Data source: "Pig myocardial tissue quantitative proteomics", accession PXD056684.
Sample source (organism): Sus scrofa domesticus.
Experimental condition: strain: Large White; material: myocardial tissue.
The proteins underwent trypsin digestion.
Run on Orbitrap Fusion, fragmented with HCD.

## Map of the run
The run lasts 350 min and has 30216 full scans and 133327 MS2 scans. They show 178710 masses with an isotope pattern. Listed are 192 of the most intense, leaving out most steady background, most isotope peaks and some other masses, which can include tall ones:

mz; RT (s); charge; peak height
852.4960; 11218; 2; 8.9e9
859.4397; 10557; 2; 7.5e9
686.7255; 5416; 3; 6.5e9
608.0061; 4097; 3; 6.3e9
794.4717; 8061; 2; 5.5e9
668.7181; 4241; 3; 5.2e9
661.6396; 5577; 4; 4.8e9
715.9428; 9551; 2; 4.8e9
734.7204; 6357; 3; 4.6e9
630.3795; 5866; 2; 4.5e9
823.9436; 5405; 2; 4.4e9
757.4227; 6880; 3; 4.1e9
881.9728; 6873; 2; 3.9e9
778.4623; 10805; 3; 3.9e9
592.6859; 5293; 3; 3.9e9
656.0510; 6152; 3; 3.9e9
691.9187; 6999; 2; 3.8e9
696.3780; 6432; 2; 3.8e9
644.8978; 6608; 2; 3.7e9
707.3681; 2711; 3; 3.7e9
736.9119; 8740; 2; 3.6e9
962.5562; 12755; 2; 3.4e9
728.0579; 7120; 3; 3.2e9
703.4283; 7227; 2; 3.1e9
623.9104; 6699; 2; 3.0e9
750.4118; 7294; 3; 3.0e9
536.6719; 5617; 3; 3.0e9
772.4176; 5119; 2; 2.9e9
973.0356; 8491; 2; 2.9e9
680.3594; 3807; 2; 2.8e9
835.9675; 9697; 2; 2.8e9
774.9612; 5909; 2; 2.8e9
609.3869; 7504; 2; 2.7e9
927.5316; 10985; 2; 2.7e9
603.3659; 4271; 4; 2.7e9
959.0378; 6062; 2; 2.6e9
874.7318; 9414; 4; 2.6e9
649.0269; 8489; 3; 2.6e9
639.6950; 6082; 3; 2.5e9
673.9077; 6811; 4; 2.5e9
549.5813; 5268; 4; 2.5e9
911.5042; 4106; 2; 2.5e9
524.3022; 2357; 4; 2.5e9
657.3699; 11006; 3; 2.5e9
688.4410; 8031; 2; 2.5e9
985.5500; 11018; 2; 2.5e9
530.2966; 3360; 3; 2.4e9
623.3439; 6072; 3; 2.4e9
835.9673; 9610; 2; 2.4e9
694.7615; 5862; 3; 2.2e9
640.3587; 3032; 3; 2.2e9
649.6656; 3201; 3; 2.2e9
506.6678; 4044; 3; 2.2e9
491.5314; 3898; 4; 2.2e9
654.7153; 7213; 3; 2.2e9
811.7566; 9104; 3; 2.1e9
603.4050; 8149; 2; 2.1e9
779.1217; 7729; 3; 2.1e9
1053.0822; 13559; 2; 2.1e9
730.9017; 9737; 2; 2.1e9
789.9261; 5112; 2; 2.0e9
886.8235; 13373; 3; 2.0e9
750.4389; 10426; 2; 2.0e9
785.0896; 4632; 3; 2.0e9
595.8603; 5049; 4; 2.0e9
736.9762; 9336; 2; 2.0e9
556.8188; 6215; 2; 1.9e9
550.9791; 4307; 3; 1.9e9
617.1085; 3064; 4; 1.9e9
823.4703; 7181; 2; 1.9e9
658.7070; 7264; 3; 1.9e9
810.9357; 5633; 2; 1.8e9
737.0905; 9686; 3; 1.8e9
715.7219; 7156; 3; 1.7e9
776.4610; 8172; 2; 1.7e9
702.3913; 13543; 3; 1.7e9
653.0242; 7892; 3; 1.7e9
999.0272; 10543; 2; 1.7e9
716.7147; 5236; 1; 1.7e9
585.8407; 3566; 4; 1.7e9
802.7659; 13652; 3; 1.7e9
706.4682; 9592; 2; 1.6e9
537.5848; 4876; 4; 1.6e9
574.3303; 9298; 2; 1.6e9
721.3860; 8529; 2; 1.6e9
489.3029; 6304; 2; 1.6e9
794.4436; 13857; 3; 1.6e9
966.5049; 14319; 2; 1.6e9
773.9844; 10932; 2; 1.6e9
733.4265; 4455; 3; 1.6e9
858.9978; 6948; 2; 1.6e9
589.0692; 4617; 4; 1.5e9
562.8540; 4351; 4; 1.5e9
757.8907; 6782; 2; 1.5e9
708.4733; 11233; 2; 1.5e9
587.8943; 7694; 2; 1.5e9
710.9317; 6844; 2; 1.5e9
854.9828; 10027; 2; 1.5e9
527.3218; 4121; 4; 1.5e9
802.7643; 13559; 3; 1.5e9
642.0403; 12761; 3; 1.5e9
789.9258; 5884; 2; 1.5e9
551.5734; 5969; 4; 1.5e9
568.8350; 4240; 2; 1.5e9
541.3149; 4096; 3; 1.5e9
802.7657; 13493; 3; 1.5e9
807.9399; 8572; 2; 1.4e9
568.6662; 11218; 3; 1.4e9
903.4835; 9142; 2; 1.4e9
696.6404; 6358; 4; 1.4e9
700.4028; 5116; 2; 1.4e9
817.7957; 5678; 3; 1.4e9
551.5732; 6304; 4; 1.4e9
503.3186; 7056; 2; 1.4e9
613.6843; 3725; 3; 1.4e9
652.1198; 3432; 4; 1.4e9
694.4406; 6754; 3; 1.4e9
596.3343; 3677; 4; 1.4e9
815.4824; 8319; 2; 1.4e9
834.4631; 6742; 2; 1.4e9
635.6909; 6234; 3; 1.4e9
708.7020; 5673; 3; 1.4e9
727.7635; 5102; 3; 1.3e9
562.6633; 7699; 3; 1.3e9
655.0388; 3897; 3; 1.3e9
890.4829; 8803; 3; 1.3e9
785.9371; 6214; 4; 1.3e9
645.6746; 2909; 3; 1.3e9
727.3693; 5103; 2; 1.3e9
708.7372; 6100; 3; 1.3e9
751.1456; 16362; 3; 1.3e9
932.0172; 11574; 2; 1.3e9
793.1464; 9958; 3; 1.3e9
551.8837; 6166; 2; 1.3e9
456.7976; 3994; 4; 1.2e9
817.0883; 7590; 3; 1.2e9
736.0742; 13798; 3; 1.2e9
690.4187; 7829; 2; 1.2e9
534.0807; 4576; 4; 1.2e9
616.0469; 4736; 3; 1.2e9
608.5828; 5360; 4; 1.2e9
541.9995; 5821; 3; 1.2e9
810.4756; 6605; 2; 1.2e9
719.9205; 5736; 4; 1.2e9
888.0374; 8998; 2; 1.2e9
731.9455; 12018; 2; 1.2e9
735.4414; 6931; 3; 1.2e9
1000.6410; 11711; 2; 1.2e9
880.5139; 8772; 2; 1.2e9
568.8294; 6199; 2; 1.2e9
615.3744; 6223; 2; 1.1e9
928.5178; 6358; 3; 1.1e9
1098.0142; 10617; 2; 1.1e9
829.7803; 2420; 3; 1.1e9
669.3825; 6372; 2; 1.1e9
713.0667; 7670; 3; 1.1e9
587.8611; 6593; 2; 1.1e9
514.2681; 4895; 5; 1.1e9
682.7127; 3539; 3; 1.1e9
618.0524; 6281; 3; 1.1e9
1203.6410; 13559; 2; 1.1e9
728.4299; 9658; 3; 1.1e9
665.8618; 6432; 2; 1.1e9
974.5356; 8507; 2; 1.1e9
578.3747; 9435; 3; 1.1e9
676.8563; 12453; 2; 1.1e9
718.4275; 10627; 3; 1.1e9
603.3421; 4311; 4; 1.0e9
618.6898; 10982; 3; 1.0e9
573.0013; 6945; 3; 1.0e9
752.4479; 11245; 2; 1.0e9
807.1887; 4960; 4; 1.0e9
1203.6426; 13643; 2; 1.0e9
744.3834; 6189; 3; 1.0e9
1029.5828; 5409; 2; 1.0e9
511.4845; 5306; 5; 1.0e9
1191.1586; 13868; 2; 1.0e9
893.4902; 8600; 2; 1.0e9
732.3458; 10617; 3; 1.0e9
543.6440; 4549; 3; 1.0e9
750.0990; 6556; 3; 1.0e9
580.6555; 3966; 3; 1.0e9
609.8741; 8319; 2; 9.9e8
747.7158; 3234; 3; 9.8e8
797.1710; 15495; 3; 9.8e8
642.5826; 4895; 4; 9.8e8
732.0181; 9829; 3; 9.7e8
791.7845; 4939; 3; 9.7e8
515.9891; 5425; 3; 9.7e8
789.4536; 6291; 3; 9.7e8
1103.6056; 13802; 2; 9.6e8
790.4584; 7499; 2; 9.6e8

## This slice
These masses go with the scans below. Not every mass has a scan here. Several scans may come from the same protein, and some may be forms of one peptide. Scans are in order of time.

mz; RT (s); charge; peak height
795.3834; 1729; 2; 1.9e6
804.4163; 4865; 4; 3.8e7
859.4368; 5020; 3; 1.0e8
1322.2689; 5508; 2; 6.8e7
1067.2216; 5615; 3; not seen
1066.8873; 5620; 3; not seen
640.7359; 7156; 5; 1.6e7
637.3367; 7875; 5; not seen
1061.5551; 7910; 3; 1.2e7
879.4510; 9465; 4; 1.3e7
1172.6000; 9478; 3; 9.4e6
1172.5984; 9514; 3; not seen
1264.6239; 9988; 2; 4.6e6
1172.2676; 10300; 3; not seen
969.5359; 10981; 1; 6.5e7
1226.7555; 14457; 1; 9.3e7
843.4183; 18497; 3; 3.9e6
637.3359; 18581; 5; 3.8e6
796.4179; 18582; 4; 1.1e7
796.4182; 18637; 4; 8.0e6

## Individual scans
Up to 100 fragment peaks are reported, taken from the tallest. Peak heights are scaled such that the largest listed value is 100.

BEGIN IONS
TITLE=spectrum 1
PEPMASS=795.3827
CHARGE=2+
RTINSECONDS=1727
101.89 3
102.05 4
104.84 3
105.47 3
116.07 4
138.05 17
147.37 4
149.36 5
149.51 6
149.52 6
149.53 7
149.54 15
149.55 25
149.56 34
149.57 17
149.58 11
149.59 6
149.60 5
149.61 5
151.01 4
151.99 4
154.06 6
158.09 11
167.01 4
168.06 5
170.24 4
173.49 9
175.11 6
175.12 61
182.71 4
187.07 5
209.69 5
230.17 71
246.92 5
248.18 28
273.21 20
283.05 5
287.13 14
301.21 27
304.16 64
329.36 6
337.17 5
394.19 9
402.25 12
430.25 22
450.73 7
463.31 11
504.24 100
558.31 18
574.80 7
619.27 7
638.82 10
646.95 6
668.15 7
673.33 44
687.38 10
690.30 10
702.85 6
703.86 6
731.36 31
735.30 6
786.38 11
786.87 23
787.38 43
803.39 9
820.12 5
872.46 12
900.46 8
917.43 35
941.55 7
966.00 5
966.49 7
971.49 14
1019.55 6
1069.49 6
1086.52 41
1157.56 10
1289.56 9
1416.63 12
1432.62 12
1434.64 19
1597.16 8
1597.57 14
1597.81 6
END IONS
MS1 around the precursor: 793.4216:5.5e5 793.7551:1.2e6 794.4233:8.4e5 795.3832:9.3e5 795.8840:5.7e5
Interpretation: (tmt)-AEQDNLADAEER, probability 99%
Protein: Myosin-7 (MYH7, P79293)
Peak assignments:
| m/z | ion |
|---|---|
| 175.12 | y1 |
| 304.16 | y2 |
| 504.24 | y4 |
| 619.27 | y5 |
| 690.30 | y6 |
| 803.39 | y7 |
| 917.43 | y8 |
| 1289.56 | y11 |
| 301.21 | b1 |
| 430.25 | b2 |
| 558.31 | b3 |
| 673.33 | b4 |
| 787.38 | b5 |
| 900.46 | b6 |
| 971.49 | b7 |
| 1086.52 | b8 |
| 1157.56 | b9 |
| 158.09 | y1-NH3 |
| 287.13 | y2-NH3 |
| 1069.49 | b8-NH3 |
| 273.21 | a1 |
| 402.25 | a2 |
| 872.46 | a6 |
| 786.38 | precursor-H2O++ |
| 786.87 | precursor-NH3++ |
| 187.07 | int AD |
| 102.05 | imm(E) |
| 230.17 | whole tag |

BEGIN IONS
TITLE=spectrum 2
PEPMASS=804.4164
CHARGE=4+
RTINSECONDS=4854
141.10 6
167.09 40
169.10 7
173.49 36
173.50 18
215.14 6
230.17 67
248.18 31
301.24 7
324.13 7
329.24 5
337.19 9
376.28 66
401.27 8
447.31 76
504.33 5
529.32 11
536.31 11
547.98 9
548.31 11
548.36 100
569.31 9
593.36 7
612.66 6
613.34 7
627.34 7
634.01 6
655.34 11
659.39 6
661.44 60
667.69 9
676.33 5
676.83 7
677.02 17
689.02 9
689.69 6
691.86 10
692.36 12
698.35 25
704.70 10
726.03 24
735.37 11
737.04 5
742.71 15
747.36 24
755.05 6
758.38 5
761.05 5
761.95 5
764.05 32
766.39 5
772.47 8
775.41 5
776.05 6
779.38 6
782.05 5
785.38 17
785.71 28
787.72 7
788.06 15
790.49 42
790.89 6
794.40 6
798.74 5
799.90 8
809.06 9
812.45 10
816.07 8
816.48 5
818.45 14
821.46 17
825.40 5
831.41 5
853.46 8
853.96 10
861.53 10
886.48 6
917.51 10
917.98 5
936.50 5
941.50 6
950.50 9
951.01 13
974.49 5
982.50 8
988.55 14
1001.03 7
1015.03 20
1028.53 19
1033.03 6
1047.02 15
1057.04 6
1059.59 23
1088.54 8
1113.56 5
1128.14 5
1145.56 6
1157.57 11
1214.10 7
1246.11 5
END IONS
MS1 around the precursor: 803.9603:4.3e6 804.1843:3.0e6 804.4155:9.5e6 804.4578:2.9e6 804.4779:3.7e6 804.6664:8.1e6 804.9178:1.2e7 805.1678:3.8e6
Interpretation: (tmt)-VK(tmt)EM(ox)TERLEDEEEM(ox)NAELTAK(tmt), probability 99%
Protein: Myosin-7 (MYH7, P79293)
Peak assignments:
| m/z | ion |
|---|---|
| 376.28 | y1 |
| 447.31 | y2 |
| 548.36 | y3 |
| 661.44 | y4 |
| 790.49 | y5 |
| 861.53 | y6 |
| 329.24 | b1 |
| 853.46 | b10++ |
| 569.31 | b10+++ |
| 917.98 | b11++ |
| 982.50 | b12++ |
| 655.34 | b12+++ |
| 1047.02 | b13++ |
| 698.35 | b13+++ |
| 747.36 | b14+++ |
| 785.38 | b15+++ |
| 809.06 | b16+++ |
| 772.47 | y5-H2O |
| 301.24 | a1 |
| 230.17 | whole tag |
| 785.71 | b15+++ 13C |
| 853.96 | b10++ 13C |

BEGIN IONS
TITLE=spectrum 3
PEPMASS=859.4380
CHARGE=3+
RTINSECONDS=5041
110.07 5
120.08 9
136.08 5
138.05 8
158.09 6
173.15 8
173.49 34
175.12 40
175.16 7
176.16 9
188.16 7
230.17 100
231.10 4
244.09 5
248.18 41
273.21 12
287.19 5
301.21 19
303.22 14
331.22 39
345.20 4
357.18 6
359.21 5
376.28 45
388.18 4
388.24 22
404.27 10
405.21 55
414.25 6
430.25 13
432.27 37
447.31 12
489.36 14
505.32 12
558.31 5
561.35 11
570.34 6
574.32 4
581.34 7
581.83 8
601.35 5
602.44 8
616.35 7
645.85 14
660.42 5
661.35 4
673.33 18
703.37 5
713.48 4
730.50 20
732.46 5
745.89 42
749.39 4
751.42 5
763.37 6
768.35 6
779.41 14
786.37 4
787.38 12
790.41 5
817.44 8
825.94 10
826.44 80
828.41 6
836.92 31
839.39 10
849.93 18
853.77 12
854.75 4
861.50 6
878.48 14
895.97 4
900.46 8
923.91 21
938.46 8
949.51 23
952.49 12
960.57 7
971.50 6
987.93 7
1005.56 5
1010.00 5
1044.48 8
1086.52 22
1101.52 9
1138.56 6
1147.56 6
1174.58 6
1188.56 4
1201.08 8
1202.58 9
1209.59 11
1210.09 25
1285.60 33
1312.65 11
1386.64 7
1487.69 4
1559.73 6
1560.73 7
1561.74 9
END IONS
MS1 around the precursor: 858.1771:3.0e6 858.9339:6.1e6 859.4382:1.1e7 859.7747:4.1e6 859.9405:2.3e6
Relative to scan 1, this peptide measures about 986.54 Da heavier. The peaks in common include scan 1's b1, b2, b3, b4, b5, b6, b7 and b8.
Interpretation: (tmt)-AEQDNLADAEERC(cam)DQLIK(tmt), probability 99%
Protein: Myosin-7 (MYH7, P79293)
Peak assignments:
| m/z | ion |
|---|---|
| 376.28 | y1 |
| 489.36 | y2 |
| 602.44 | y3 |
| 730.50 | y4 |
| 1005.56 | y6 |
| 581.34 | y7++ |
| 645.85 | y8++ |
| 745.89 | y10++ |
| 952.49 | y14++ |
| 1010.00 | y15++ |
| 1138.56 | y17++ |
| 301.21 | b1 |
| 430.25 | b2 |
| 558.31 | b3 |
| 673.33 | b4 |
| 787.38 | b5 |
| 900.46 | b6 |
| 971.50 | b7 |
| 1086.52 | b8 |
| 786.37 | b12++ |
| 923.91 | b14++ |
| 987.93 | b15++ |
| 1044.48 | b16++ |
| 713.48 | y4-NH3 |
| 273.21 | a1 |
| 853.77 | precursor-NH3+++ |
| 357.18 | int DQL |
| 230.17 | whole tag |
| 581.83 | y7++ 13C |

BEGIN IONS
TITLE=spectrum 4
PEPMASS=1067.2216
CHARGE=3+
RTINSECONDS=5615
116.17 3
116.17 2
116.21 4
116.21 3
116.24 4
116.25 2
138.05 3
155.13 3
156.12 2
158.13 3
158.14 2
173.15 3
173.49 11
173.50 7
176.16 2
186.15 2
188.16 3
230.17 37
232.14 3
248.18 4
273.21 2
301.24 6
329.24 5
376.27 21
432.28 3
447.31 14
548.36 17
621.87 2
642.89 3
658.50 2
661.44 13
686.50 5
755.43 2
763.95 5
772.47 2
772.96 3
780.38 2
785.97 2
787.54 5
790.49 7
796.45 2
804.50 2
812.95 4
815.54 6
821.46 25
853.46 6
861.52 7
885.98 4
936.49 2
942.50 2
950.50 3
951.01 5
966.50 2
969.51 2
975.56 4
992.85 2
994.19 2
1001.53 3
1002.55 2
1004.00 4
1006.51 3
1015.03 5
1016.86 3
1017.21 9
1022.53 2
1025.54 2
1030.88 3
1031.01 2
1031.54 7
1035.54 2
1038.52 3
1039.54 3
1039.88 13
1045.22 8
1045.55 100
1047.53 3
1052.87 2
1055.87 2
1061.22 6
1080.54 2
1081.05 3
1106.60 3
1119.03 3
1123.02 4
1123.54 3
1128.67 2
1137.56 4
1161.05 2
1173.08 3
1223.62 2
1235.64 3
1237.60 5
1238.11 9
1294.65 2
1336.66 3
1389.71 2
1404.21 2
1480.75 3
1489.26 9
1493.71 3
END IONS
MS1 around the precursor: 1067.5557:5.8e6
Interpretation: (tmt)-VK(tmt)EM(ox)TERLEDEEEMNAELTAK(tmt) at M+1, probability 99%
Protein: Myosin-7 (MYH7, P79293)
Peak assignments:
| m/z | ion |
|---|---|
| 376.27 | y1 |
| 447.31 | y2 |
| 548.36 | y3 |
| 661.44 | y4 |
| 790.49 | y5 |
| 861.52 | y6 |
| 975.56 | y7 |
| 1106.60 | y8 |
| 1235.64 | y9 |
| 1004.00 | y15++ |
| 1119.03 | y17++ |
| 329.24 | b1 |
| 686.50 | b2 |
| 815.54 | b3 |
| 853.46 | b10++ |
| 772.47 | y5-H2O |
| 1161.05 | b15-NH3++ |
| 301.24 | a1 |
| 658.50 | a2 |
| 787.54 | a3 |
| 1045.55 | precursor-CH4SO+++ |
| 1061.22 | precursor-NH3+++ |
| 230.17 | whole tag |

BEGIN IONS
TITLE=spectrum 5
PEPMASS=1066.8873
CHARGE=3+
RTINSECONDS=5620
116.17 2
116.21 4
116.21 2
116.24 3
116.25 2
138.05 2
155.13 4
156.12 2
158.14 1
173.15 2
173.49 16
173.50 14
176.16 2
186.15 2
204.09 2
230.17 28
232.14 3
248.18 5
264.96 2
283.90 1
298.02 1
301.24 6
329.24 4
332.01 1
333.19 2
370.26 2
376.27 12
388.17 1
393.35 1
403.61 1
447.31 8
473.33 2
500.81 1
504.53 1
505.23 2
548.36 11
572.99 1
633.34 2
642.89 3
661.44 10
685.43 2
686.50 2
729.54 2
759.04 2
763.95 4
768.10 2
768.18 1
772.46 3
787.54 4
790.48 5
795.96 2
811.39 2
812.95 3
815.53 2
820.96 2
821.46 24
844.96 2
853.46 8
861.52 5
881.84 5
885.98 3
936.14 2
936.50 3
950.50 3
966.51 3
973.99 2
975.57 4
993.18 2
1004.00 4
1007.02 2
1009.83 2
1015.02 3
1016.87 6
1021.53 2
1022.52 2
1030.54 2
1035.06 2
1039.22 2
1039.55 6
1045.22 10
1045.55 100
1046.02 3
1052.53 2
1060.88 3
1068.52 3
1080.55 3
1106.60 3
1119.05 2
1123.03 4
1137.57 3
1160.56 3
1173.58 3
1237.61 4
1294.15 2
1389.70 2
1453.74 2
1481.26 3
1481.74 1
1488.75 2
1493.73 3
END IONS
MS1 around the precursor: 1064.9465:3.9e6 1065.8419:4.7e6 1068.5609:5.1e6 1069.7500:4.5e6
Relative to scan 2, the neutral mass is about 16.00 Da lighter. Shared peaks include that scan's b1, b10++, y1, y2, y3, y4, y5 and y6.
Interpretation: (tmt)-VK(tmt)EM(ox)TERLEDEEEMNAELTAK(tmt), probability 99%
Protein: Myosin-7 (MYH7, P79293)
Peak assignments:
| m/z | ion |
|---|---|
| 376.27 | y1 |
| 447.31 | y2 |
| 548.36 | y3 |
| 661.44 | y4 |
| 790.48 | y5 |
| 861.52 | y6 |
| 975.57 | y7 |
| 1106.60 | y8 |
| 1493.73 | y11 |
| 1004.00 | y15++ |
| 1068.52 | y16++ |
| 1119.05 | y17++ |
| 329.24 | b1 |
| 686.50 | b2 |
| 815.53 | b3 |
| 853.46 | b10++ |
| 973.99 | b12-NH3++ |
| 1160.56 | b15-H2O++ |
| 301.24 | a1 |
| 787.54 | a3 |
| 1045.55 | precursor-CH4SO+++ |
| 1060.88 | precursor-H2O+++ |
| 230.17 | whole tag |

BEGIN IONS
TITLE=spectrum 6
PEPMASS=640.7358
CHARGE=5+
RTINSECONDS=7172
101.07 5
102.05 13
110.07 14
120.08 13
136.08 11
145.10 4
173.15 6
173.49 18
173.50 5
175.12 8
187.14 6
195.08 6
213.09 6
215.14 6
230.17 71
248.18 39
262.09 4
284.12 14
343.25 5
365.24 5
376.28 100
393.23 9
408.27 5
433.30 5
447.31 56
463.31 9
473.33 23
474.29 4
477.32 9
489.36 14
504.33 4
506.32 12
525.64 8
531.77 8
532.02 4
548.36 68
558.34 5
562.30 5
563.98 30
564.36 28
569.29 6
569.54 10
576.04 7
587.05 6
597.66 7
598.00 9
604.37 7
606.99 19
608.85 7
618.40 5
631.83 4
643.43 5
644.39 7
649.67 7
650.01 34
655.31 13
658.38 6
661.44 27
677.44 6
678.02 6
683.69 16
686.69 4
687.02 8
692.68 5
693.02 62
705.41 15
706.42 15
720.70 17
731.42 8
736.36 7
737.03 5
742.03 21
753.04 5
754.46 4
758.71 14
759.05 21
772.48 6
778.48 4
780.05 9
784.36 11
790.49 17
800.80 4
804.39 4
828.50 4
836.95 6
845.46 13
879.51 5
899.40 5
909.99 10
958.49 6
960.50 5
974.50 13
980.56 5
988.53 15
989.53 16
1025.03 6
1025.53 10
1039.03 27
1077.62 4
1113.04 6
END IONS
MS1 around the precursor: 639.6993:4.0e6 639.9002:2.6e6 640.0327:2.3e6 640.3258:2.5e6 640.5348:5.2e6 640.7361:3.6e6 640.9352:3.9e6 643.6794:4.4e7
Interpretation: (tmt)-VK(tmt)EMTERLEDEEEM(ox)NAELTAK(tmt) at M+1, probability 98%
Protein: Myosin-7 (MYH7, P79293)
Peak assignments:
| m/z | ion |
|---|---|
| 376.28 | y1 |
| 447.31 | y2 |
| 548.36 | y3 |
| 661.44 | y4 |
| 790.49 | y5 |
| 408.27 | b3++ |
| 525.64 | b9+++ |
| 845.46 | b10++ |
| 563.98 | b10+++ |
| 909.99 | b11++ |
| 606.99 | b11+++ |
| 974.50 | b12++ |
| 650.01 | b12+++ |
| 1039.03 | b13++ |
| 693.02 | b13+++ |
| 742.03 | b14+++ |
| 780.05 | b15+++ |
| 643.43 | y4-H2O |
| 772.48 | y5-H2O |
| 658.38 | b7-NH3++ |
| 836.95 | b10-NH3++ |
| 187.14 | int LT-CO |
| 215.14 | int LT |
| 262.09 | int M(ox)N |
| 102.05 | imm(E) |
| 230.17 | whole tag |

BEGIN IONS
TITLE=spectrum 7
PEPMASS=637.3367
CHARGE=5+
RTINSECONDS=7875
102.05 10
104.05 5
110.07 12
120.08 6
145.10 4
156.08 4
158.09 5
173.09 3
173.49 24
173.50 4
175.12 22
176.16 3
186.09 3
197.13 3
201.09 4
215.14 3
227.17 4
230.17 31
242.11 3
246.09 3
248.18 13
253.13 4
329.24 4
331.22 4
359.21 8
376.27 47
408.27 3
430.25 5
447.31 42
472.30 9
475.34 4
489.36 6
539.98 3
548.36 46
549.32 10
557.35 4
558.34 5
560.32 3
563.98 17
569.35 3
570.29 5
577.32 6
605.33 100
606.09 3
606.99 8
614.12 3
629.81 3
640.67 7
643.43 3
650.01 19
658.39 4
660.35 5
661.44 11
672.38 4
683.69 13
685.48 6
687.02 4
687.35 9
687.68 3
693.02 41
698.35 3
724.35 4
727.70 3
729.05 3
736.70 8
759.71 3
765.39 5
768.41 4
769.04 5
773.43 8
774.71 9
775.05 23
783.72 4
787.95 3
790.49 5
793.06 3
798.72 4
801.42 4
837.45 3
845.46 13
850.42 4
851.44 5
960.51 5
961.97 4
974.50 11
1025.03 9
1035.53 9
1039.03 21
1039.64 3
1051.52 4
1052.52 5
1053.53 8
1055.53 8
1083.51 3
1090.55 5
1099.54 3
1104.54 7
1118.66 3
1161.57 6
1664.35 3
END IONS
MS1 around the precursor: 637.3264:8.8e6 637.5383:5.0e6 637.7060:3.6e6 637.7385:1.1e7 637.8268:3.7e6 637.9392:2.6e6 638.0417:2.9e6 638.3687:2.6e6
Against scan 5, this peptide measures about 15.99 Da lighter. Recurring here: scan 5's b1, y1, y2, y3, y4 and y5. Shifted by that mass, divided by the ion's charge: that scan's b10++ to 845.46.
Interpretation: (tmt)-VK(tmt)EMTERLEDEEEMNAELTAK(tmt), probability 99%
Protein: Myosin-7 (MYH7, P79293)
Peak assignments:
| m/z | ion |
|---|---|
| 376.27 | y1 |
| 447.31 | y2 |
| 548.36 | y3 |
| 661.44 | y4 |
| 790.49 | y5 |
| 329.24 | b1 |
| 408.27 | b3++ |
| 787.95 | b9++ |
| 845.46 | b10++ |
| 563.98 | b10+++ |
| 606.99 | b11+++ |
| 974.50 | b12++ |
| 650.01 | b12+++ |
| 1039.03 | b13++ |
| 693.02 | b13+++ |
| 1104.54 | b14++ |
| 736.70 | b14+++ |
| 1161.57 | b15++ |
| 774.71 | b15+++ |
| 643.43 | y4-H2O |
| 102.05 | imm(E) |
| 104.05 | imm(M) |
| 230.17 | whole tag |
| 775.05 | b15+++ 13C |

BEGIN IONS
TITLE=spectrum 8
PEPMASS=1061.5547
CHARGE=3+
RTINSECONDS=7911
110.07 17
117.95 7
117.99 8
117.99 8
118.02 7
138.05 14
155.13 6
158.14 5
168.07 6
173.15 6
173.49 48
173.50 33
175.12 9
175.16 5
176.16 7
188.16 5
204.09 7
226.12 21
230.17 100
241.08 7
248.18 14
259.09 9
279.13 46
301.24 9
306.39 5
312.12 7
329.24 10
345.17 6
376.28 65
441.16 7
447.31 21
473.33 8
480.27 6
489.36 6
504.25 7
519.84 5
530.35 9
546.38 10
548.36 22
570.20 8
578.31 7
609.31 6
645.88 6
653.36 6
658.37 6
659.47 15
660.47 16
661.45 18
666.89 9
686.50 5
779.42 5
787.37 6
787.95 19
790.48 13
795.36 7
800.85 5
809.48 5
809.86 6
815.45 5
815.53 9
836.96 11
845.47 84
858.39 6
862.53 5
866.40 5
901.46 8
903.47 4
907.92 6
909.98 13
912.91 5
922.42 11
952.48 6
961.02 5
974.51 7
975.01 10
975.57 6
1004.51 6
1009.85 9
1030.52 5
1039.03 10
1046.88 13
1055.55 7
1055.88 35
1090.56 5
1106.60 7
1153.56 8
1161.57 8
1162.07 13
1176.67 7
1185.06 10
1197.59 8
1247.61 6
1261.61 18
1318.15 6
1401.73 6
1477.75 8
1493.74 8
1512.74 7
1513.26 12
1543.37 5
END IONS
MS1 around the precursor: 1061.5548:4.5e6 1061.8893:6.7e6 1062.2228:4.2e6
Same neutral mass as scan 7, at another charge. The peaks in common include that scan's b12++, b13++, b15++, y1, y2, y3, y4 and y5.
Interpretation: (tmt)-VK(tmt)EMTERLEDEEEMNAELTAK(tmt), probability 99%
Protein: Myosin-7 (MYH7, P79293)
Peak assignments:
| m/z | ion |
|---|---|
| 376.28 | y1 |
| 447.31 | y2 |
| 548.36 | y3 |
| 661.45 | y4 |
| 790.48 | y5 |
| 975.57 | y7 |
| 1106.60 | y8 |
| 1493.74 | y11 |
| 329.24 | b1 |
| 686.50 | b2 |
| 815.53 | b3 |
| 1176.67 | b6 |
| 666.89 | b7++ |
| 787.95 | b9++ |
| 845.47 | b10++ |
| 909.98 | b11++ |
| 974.51 | b12++ |
| 1039.03 | b13++ |
| 1161.57 | b15++ |
| 1261.61 | b17++ |
| 1318.15 | b18++ |
| 530.35 | y3-H2O |
| 658.37 | b7-NH3++ |
| 836.96 | b10-NH3++ |
| 1030.52 | b13-NH3++ |
| 301.24 | a1 |
| 1055.55 | precursor-H2O+++ |
| 1055.88 | precursor-NH3+++ |
| 230.17 | whole tag |
| 975.01 | b12++ 13C |
| 1162.07 | b15++ 13C |

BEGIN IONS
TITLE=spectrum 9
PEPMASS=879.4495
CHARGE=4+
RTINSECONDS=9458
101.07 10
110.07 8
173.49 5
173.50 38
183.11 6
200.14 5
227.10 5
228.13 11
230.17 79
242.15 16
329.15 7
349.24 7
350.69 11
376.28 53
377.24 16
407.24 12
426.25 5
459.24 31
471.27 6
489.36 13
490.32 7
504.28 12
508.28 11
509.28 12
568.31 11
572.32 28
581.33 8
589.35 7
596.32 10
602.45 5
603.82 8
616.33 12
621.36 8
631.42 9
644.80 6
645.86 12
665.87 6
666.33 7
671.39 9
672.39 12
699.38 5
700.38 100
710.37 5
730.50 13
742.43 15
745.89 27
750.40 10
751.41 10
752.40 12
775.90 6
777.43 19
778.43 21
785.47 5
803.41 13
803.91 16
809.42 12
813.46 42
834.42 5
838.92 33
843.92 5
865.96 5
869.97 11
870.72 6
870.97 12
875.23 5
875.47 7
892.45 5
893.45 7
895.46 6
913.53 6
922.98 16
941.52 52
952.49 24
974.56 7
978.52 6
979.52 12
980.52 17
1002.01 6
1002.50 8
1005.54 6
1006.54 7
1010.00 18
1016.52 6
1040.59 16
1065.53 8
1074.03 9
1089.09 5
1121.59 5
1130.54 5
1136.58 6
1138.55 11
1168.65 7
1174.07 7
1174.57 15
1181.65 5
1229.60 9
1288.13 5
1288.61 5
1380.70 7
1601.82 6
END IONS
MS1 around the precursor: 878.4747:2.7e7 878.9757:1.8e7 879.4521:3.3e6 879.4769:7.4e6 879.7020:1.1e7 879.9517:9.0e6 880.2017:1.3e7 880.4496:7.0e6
Against scan 3, the neutral mass is about 938.48 Da heavier. The peaks in common include scan 3's y3, y4, y7++, y8++, y10++, y14++, y15++ and y17++.
Interpretation: (tmt)-NDLQLQVQAEQDNLADAEERC(cam)DQLIK(tmt), probability 99%
Protein: Myosin-7 (MYH7, P79293)
Peak assignments:
| m/z | ion |
|---|---|
| 376.28 | y1 |
| 489.36 | y2 |
| 602.45 | y3 |
| 730.50 | y4 |
| 581.33 | y7++ |
| 645.86 | y8++ |
| 710.37 | y9++ |
| 745.89 | y10++ |
| 803.41 | y11++ |
| 838.92 | y12++ |
| 895.46 | y13++ |
| 952.49 | y14++ |
| 1010.00 | y15++ |
| 1074.03 | y16++ |
| 1138.55 | y17++ |
| 1174.07 | y18++ |
| 459.24 | b2 |
| 572.32 | b3 |
| 700.38 | b4 |
| 813.46 | b5 |
| 941.52 | b6 |
| 1040.59 | b7 |
| 1168.65 | b8 |
| 1229.60 | y19-NH3++ |
| 672.39 | a4 |
| 785.47 | a5 |
| 913.53 | a6 |
| 200.14 | int QV-CO |
| 228.13 | int QV |
| 242.15 | int LQ |
| 329.15 | int QAE |
| 101.07 | imm(Q) |
| 230.17 | whole tag |
| 803.91 | y11++ 13C |
| 1174.57 | y18++ 13C |
Likely also present: (tmt)-FMIELDGTENK(tmt) [z=2] - y2 490.32, b2 508.28, b3 621.36, b4 750.40, y5 777.43, b6 978.52, y7 1005.54, b8 1136.58

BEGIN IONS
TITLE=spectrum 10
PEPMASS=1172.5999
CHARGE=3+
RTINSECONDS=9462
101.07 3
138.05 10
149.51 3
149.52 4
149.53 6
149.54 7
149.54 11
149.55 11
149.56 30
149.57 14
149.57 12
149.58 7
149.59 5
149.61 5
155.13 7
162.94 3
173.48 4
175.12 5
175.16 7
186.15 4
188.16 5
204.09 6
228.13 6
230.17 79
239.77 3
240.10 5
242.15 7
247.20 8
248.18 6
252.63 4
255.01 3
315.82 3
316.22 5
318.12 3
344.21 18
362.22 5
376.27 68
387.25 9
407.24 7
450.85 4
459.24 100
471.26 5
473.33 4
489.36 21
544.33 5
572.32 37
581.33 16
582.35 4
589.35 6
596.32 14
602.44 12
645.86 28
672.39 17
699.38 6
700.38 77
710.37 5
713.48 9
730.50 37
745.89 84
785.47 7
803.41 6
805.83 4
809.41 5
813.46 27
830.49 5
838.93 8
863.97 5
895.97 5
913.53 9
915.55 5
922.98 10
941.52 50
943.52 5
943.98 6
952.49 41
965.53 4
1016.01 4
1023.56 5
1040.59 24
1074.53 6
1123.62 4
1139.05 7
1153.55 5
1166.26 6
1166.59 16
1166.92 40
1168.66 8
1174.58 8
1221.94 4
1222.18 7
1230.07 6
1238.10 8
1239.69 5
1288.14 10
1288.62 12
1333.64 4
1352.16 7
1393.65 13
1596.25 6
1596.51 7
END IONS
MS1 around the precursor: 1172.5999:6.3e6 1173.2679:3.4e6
Interpretation: (tmt)-NDLQLQVQAEQ(deam)DNLADAEERC(cam)DQLIK(tmt), probability 35%; alternatively (tmt)-NDLQLQVQAEQDN(deam)LADAEERC(cam)DQLIK(tmt), probability 30%; alternatively (tmt)-NDLQLQVQAEQDNLADAEERC(cam)DQLIK(tmt) at M+1, probability 20%
Protein: Myosin-7 (MYH7, P79293)
Peak assignments (top candidate):
| m/z | ion |
|---|---|
| 376.27 | y1 |
| 489.36 | y2 |
| 602.44 | y3 |
| 730.50 | y4 |
| 581.33 | y7++ |
| 645.86 | y8++ |
| 710.37 | y9++ |
| 745.89 | y10++ |
| 803.41 | y11++ |
| 838.93 | y12++ |
| 952.49 | y14++ |
| 1074.53 | y16++ |
| 1139.05 | y17++ |
| 1352.16 | y21++ |
| 344.21 | b1 |
| 459.24 | b2 |
| 572.32 | b3 |
| 700.38 | b4 |
| 813.46 | b5 |
| 941.52 | b6 |
| 1040.59 | b7 |
| 1168.66 | b8 |
| 1239.69 | b9 |
| 1393.65 | b22++ |
| 713.48 | y4-NH3 |
| 943.98 | y14-NH3++ |
| 1230.07 | y19-NH3++ |
| 1023.56 | b7-NH3 |
| 316.22 | a1 |
| 544.33 | a3 |
| 672.39 | a4 |
| 785.47 | a5 |
| 913.53 | a6 |
| 1166.59 | precursor-H2O+++ |
| 1166.92 | precursor-NH3+++ |
| 228.13 | int QV |
| 242.15 | int LQ |
| 101.07 | imm(Q) |
| 230.17 | whole tag |

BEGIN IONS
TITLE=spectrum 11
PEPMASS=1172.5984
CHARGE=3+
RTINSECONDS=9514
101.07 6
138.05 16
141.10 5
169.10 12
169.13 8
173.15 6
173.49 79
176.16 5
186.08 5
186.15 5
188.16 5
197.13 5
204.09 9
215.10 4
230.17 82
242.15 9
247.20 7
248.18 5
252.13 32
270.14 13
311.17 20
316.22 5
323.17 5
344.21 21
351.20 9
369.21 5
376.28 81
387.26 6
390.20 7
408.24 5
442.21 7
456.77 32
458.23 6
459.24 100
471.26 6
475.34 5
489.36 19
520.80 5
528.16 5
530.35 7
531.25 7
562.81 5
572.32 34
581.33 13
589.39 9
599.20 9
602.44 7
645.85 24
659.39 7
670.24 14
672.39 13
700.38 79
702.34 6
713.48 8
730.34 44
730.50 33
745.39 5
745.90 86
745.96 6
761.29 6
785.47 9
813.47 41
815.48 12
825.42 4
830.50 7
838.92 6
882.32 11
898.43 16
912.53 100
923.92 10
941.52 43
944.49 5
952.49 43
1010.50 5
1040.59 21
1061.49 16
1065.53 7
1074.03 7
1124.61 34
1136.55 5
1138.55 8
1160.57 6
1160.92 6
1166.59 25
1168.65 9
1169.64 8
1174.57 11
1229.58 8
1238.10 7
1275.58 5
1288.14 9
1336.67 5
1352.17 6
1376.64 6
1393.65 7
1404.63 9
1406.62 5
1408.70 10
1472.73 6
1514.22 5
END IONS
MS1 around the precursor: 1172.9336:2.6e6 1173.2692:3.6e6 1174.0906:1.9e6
Interpretation: (tmt)-NDLQLQVQAEQDNLADAEERC(cam)DQLIK(tmt) at M+1, probability 70%; alternatively (tmt)-NDLQLQVQ(deam)AEQDNLADAEERC(cam)DQLIK(tmt), probability 5%; alternatively (tmt)-NDLQLQVQAEQDN(deam)LADAEERC(cam)DQLIK(tmt), probability 5%
Protein: Myosin-7 (MYH7, P79293)
Peak assignments (top candidate):
| m/z | ion |
|---|---|
| 376.28 | y1 |
| 489.36 | y2 |
| 602.44 | y3 |
| 730.50 | y4 |
| 581.33 | y7++ |
| 645.85 | y8++ |
| 745.90 | y10++ |
| 838.92 | y12++ |
| 952.49 | y14++ |
| 1074.03 | y16++ |
| 1138.55 | y17++ |
| 1238.10 | y19++ |
| 344.21 | b1 |
| 459.24 | b2 |
| 572.32 | b3 |
| 700.38 | b4 |
| 813.47 | b5 |
| 941.52 | b6 |
| 1040.59 | b7 |
| 1168.65 | b8 |
| 713.48 | y4-NH3 |
| 1065.53 | y16-NH3++ |
| 1229.58 | y19-NH3++ |
| 442.21 | b2-NH3 |
| 316.22 | a1 |
| 672.39 | a4 |
| 785.47 | a5 |
| 1166.59 | precursor-NH3+++ |
| 242.15 | int LQ |
| 101.07 | imm(Q) |
| 230.17 | whole tag |

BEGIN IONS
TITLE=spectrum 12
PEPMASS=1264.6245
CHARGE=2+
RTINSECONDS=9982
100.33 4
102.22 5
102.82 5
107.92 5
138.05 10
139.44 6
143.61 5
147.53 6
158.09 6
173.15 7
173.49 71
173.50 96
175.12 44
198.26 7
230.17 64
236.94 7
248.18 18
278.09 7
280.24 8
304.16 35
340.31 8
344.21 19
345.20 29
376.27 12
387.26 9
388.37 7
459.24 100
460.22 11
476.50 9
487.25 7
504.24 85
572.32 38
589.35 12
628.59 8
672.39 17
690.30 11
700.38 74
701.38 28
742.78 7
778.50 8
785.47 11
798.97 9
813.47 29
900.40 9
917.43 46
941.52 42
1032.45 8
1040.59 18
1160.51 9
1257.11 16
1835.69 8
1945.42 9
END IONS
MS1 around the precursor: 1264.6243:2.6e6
Compared with scan 1, the neutral mass is about 938.48 Da heavier. Shared peaks include scan 1's y1, y2, y4, y6 and y8.
Interpretation: (tmt)-NDLQLQVQAEQDNLADAEER, probability 99%
Protein: Myosin-7 (MYH7, P79293)
Peak assignments:
| m/z | ion |
|---|---|
| 175.12 | y1 |
| 304.16 | y2 |
| 504.24 | y4 |
| 690.30 | y6 |
| 917.43 | y8 |
| 1032.45 | y9 |
| 1160.51 | y10 |
| 344.21 | b1 |
| 459.24 | b2 |
| 572.32 | b3 |
| 700.38 | b4 |
| 813.47 | b5 |
| 941.52 | b6 |
| 1040.59 | b7 |
| 158.09 | y1-NH3 |
| 900.40 | y8-NH3 |
| 672.39 | a4 |
| 785.47 | a5 |
| 230.17 | whole tag |

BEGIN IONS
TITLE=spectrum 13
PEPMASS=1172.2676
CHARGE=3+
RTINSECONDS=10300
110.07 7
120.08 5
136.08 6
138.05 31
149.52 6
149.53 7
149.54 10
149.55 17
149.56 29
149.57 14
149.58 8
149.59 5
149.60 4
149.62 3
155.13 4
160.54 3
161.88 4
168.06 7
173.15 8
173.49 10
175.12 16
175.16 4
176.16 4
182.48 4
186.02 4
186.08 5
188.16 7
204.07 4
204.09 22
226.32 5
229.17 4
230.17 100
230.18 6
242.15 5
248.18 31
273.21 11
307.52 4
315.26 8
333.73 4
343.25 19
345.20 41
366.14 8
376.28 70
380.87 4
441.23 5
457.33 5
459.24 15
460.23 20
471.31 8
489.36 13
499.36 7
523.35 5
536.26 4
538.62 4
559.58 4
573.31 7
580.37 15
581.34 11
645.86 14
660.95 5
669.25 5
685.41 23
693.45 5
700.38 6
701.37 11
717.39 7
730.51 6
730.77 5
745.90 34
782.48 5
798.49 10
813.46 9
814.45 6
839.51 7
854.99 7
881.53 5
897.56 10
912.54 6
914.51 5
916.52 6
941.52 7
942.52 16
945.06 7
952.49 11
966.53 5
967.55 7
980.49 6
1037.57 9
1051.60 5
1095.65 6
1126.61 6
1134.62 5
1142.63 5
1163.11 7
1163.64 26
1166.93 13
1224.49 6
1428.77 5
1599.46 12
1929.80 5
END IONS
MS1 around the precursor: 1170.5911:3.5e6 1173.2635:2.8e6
The same neutral mass as scan 9, at another charge, but 14 min later. The peaks in common include scan 9's b6, y1, y2, y4, y7++, y8++, y10++ and y14++.
Interpretation: (tmt)-NDLQLQVQAEQDNLADAEERC(cam)DQLIK(tmt), probability 90%
Protein: Myosin-7 (MYH7, P79293)
Peak assignments:
| m/z | ion |
|---|---|
| 376.28 | y1 |
| 489.36 | y2 |
| 730.51 | y4 |
| 581.34 | y7++ |
| 645.86 | y8++ |
| 745.90 | y10++ |
| 952.49 | y14++ |
| 459.24 | b2 |
| 700.38 | b4 |
| 813.46 | b5 |
| 941.52 | b6 |
| 701.37 | y9-H2O++ |
| 441.23 | b2-H2O |
| 230.17 | whole tag |

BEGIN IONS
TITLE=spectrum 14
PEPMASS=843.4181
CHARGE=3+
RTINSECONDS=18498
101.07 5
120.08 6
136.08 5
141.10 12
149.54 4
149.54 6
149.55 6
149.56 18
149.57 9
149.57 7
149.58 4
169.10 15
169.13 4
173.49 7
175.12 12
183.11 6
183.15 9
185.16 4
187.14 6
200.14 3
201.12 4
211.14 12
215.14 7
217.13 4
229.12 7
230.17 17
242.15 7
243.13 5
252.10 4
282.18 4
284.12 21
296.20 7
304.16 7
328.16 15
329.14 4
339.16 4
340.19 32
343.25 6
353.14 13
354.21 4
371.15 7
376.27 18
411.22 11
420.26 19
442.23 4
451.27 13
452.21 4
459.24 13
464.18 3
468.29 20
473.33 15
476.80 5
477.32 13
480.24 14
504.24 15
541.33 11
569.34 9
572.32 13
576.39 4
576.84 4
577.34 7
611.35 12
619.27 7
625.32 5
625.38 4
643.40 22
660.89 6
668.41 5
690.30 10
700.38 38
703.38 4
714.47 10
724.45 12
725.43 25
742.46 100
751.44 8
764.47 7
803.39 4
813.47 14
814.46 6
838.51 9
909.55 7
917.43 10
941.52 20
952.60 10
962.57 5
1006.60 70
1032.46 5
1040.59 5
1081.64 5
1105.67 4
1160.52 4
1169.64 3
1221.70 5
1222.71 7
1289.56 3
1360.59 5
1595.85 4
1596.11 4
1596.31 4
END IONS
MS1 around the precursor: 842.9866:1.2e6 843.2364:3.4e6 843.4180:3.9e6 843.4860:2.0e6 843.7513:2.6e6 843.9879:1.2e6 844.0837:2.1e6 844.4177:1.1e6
Same neutral mass as scan 12, at another charge, but 142 min later. Recurring here: that scan's b7, y1, y2, y4, y6, y8, y9 and y10.
Interpretation: (tmt)-NDLQLQVQAEQDNLADAEER, probability 99%
Protein: Myosin-7 (MYH7, P79293)
Peak assignments:
| m/z | ion |
|---|---|
| 175.12 | y1 |
| 304.16 | y2 |
| 504.24 | y4 |
| 619.27 | y5 |
| 690.30 | y6 |
| 803.39 | y7 |
| 917.43 | y8 |
| 1032.46 | y9 |
| 1160.52 | y10 |
| 1289.56 | y11 |
| 1360.59 | y12 |
| 459.24 | b2 |
| 572.32 | b3 |
| 700.38 | b4 |
| 813.47 | b5 |
| 941.52 | b6 |
| 1040.59 | b7 |
| 101.07 | imm(Q) |
| 230.17 | whole tag |
Likely also present: (tmt)-IVGGSVPLEASVLVTIEPADSVPALGVTPPVR [z=4] - y4 468.29, y5 569.34, b5 643.40, y6 668.41, y7 725.43, b6 742.46, y8 838.51, y9 909.55, b8 952.60, y10 1006.60, b9 1081.64, y11 1105.67

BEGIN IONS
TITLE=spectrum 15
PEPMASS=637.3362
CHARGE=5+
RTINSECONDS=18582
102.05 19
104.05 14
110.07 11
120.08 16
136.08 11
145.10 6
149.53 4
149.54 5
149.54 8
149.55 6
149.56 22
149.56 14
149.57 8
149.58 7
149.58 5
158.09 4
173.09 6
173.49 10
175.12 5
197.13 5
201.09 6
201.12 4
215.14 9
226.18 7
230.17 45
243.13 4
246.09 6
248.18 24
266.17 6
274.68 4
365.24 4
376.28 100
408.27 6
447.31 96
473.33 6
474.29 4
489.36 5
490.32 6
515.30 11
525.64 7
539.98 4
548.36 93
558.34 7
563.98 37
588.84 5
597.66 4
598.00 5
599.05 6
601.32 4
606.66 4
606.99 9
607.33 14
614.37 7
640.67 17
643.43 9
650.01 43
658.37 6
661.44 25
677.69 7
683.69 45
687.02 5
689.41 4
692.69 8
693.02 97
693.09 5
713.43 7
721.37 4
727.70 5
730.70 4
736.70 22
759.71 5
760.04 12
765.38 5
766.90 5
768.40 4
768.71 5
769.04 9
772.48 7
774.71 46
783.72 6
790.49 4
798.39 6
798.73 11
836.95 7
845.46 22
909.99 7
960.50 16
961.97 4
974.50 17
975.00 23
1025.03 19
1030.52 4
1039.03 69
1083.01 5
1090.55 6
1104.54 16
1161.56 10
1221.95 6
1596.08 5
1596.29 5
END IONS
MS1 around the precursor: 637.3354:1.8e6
Same neutral mass as scan 8, at another charge, but 178 min later. Shared peaks include scan 8's b12++, b13++, b15++, y1, y2, y3, y4 and y5.
Interpretation: (tmt)-VK(tmt)EMTERLEDEEEMNAELTAK(tmt), probability 99%
Protein: Myosin-7 (MYH7, P79293)
Peak assignments:
| m/z | ion |
|---|---|
| 376.28 | y1 |
| 447.31 | y2 |
| 548.36 | y3 |
| 274.68 | y3++ |
| 661.44 | y4 |
| 790.49 | y5 |
| 408.27 | b3++ |
| 588.84 | b6++ |
| 525.64 | b9+++ |
| 845.46 | b10++ |
| 563.98 | b10+++ |
| 909.99 | b11++ |
| 606.99 | b11+++ |
| 974.50 | b12++ |
| 650.01 | b12+++ |
| 1039.03 | b13++ |
| 693.02 | b13+++ |
| 1104.54 | b14++ |
| 736.70 | b14+++ |
| 1161.56 | b15++ |
| 774.71 | b15+++ |
| 798.39 | b16+++ |
| 266.17 | y3-NH3++ |
| 643.43 | y4-H2O |
| 772.48 | y5-H2O |
| 658.37 | b7-NH3++ |
| 836.95 | b10-NH3++ |
| 1030.52 | b13-NH3++ |
| 145.10 | int TA-CO |
| 173.09 | int TA |
| 197.13 | int LT-H2O |
| 201.09 | int AE |
| 215.14 | int LT |
| 243.13 | int LE |
| 246.09 | int MN |
| 102.05 | imm(E) |
| 104.05 | imm(M) |
| 230.17 | whole tag |
| 607.33 | b11+++ 13C |
| 798.73 | b16+++ 13C |
| 975.00 | b12++ 13C |

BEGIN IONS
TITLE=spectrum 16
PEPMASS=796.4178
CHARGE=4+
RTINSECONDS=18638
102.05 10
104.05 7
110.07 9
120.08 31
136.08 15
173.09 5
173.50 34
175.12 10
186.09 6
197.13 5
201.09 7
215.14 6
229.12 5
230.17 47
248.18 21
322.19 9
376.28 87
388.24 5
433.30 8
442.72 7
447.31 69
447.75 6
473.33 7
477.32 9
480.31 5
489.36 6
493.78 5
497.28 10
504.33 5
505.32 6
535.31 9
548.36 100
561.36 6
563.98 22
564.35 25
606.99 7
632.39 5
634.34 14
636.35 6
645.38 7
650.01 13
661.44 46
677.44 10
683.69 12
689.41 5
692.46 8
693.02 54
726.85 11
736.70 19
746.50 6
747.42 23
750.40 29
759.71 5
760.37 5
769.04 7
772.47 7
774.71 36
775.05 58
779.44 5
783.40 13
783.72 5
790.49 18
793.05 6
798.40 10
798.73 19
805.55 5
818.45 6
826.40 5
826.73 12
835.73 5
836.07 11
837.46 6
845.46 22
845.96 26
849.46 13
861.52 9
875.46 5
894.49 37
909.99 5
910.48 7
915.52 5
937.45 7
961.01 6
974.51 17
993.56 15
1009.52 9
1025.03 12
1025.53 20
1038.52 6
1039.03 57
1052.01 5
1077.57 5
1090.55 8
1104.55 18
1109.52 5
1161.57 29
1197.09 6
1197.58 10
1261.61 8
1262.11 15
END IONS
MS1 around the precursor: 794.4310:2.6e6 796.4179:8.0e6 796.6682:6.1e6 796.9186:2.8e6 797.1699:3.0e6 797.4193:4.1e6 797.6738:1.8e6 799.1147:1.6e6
The same neutral mass as scan 8, at another charge, but 179 min later. The peaks in common include that scan's b13++, b15++, b17++, y1, y2, y3, y4 and y5.
Interpretation: (tmt)-VK(tmt)EMTERLEDEEEMNAELTAK(tmt), probability 99%
Protein: Myosin-7 (MYH7, P79293)
Peak assignments:
| m/z | ion |
|---|---|
| 376.28 | y1 |
| 447.31 | y2 |
| 548.36 | y3 |
| 661.44 | y4 |
| 790.49 | y5 |
| 861.52 | y6 |
| 845.46 | b10++ |
| 563.98 | b10+++ |
| 909.99 | b11++ |
| 606.99 | b11+++ |
| 974.51 | b12++ |
| 650.01 | b12+++ |
| 1039.03 | b13++ |
| 693.02 | b13+++ |
| 1104.55 | b14++ |
| 736.70 | b14+++ |
| 1161.57 | b15++ |
| 774.71 | b15+++ |
| 1197.09 | b16++ |
| 798.40 | b16+++ |
| 1261.61 | b17++ |
| 772.47 | y5-H2O |
| 779.44 | b9-NH3++ |
| 173.09 | int TA |
| 186.09 | int NA |
| 197.13 | int LT-H2O |
| 201.09 | int AE |
| 215.14 | int LT |
| 102.05 | imm(E) |
| 104.05 | imm(M) |
| 230.17 | whole tag |
| 775.05 | b15+++ 13C |
| 798.73 | b16+++ 13C |
| 845.96 | b10++ 13C |
| 910.48 | b11++ 13C |
| 1197.58 | b16++ 13C |
| 1262.11 | b17++ 13C |

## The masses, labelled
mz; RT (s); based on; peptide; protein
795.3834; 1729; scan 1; (tmt)-AEQDNLADAEER; MYH7
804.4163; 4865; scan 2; (tmt)-VK(tmt)EM(ox)TERLEDEEEM(ox)NAELTAK(tmt); MYH7
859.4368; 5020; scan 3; (tmt)-AEQDNLADAEERC(cam)DQLIK(tmt); MYH7
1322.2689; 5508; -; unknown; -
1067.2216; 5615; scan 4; (tmt)-VK(tmt)EM(ox)TERLEDEEEMNAELTAK(tmt) at M+1; MYH7
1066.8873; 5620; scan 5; (tmt)-VK(tmt)EM(ox)TERLEDEEEMNAELTAK(tmt); MYH7
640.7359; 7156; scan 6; (tmt)-VK(tmt)EMTERLEDEEEM(ox)NAELTAK(tmt) at M+1; MYH7
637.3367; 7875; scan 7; (tmt)-VK(tmt)EMTERLEDEEEMNAELTAK(tmt); MYH7
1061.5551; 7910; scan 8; (tmt)-VK(tmt)EMTERLEDEEEMNAELTAK(tmt); MYH7
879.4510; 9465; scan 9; (tmt)-NDLQLQVQAEQDNLADAEERC(cam)DQLIK(tmt); MYH7
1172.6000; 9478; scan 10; (tmt)-NDLQLQVQAEQ(deam)DNLADAEERC(cam)DQLIK(tmt) (modification uncertain); MYH7
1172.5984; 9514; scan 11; (tmt)-NDLQLQVQAEQDNLADAEERC(cam)DQLIK(tmt) at M+1 (modification uncertain); MYH7
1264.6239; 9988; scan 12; (tmt)-NDLQLQVQAEQDNLADAEER; MYH7
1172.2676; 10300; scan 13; (tmt)-NDLQLQVQAEQDNLADAEERC(cam)DQLIK(tmt); MYH7
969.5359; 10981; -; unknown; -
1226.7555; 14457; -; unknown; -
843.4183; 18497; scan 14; (tmt)-NDLQLQVQAEQDNLADAEER; MYH7
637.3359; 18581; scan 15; (tmt)-VK(tmt)EMTERLEDEEEMNAELTAK(tmt); MYH7
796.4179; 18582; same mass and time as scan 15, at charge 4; (tmt)-VK(tmt)EMTERLEDEEEMNAELTAK(tmt); MYH7
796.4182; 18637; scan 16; (tmt)-VK(tmt)EMTERLEDEEEMNAELTAK(tmt); MYH7

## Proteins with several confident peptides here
- Scans 1, 2, 3, 4, 5, 6, 7, 8, 9, 10, 11, 12, 13, 14, 15 and 16: 5 peptides of Myosin-7 (MYH7, P79293). These scans cover residues 885-910 and 919-939 of its 1935 residues.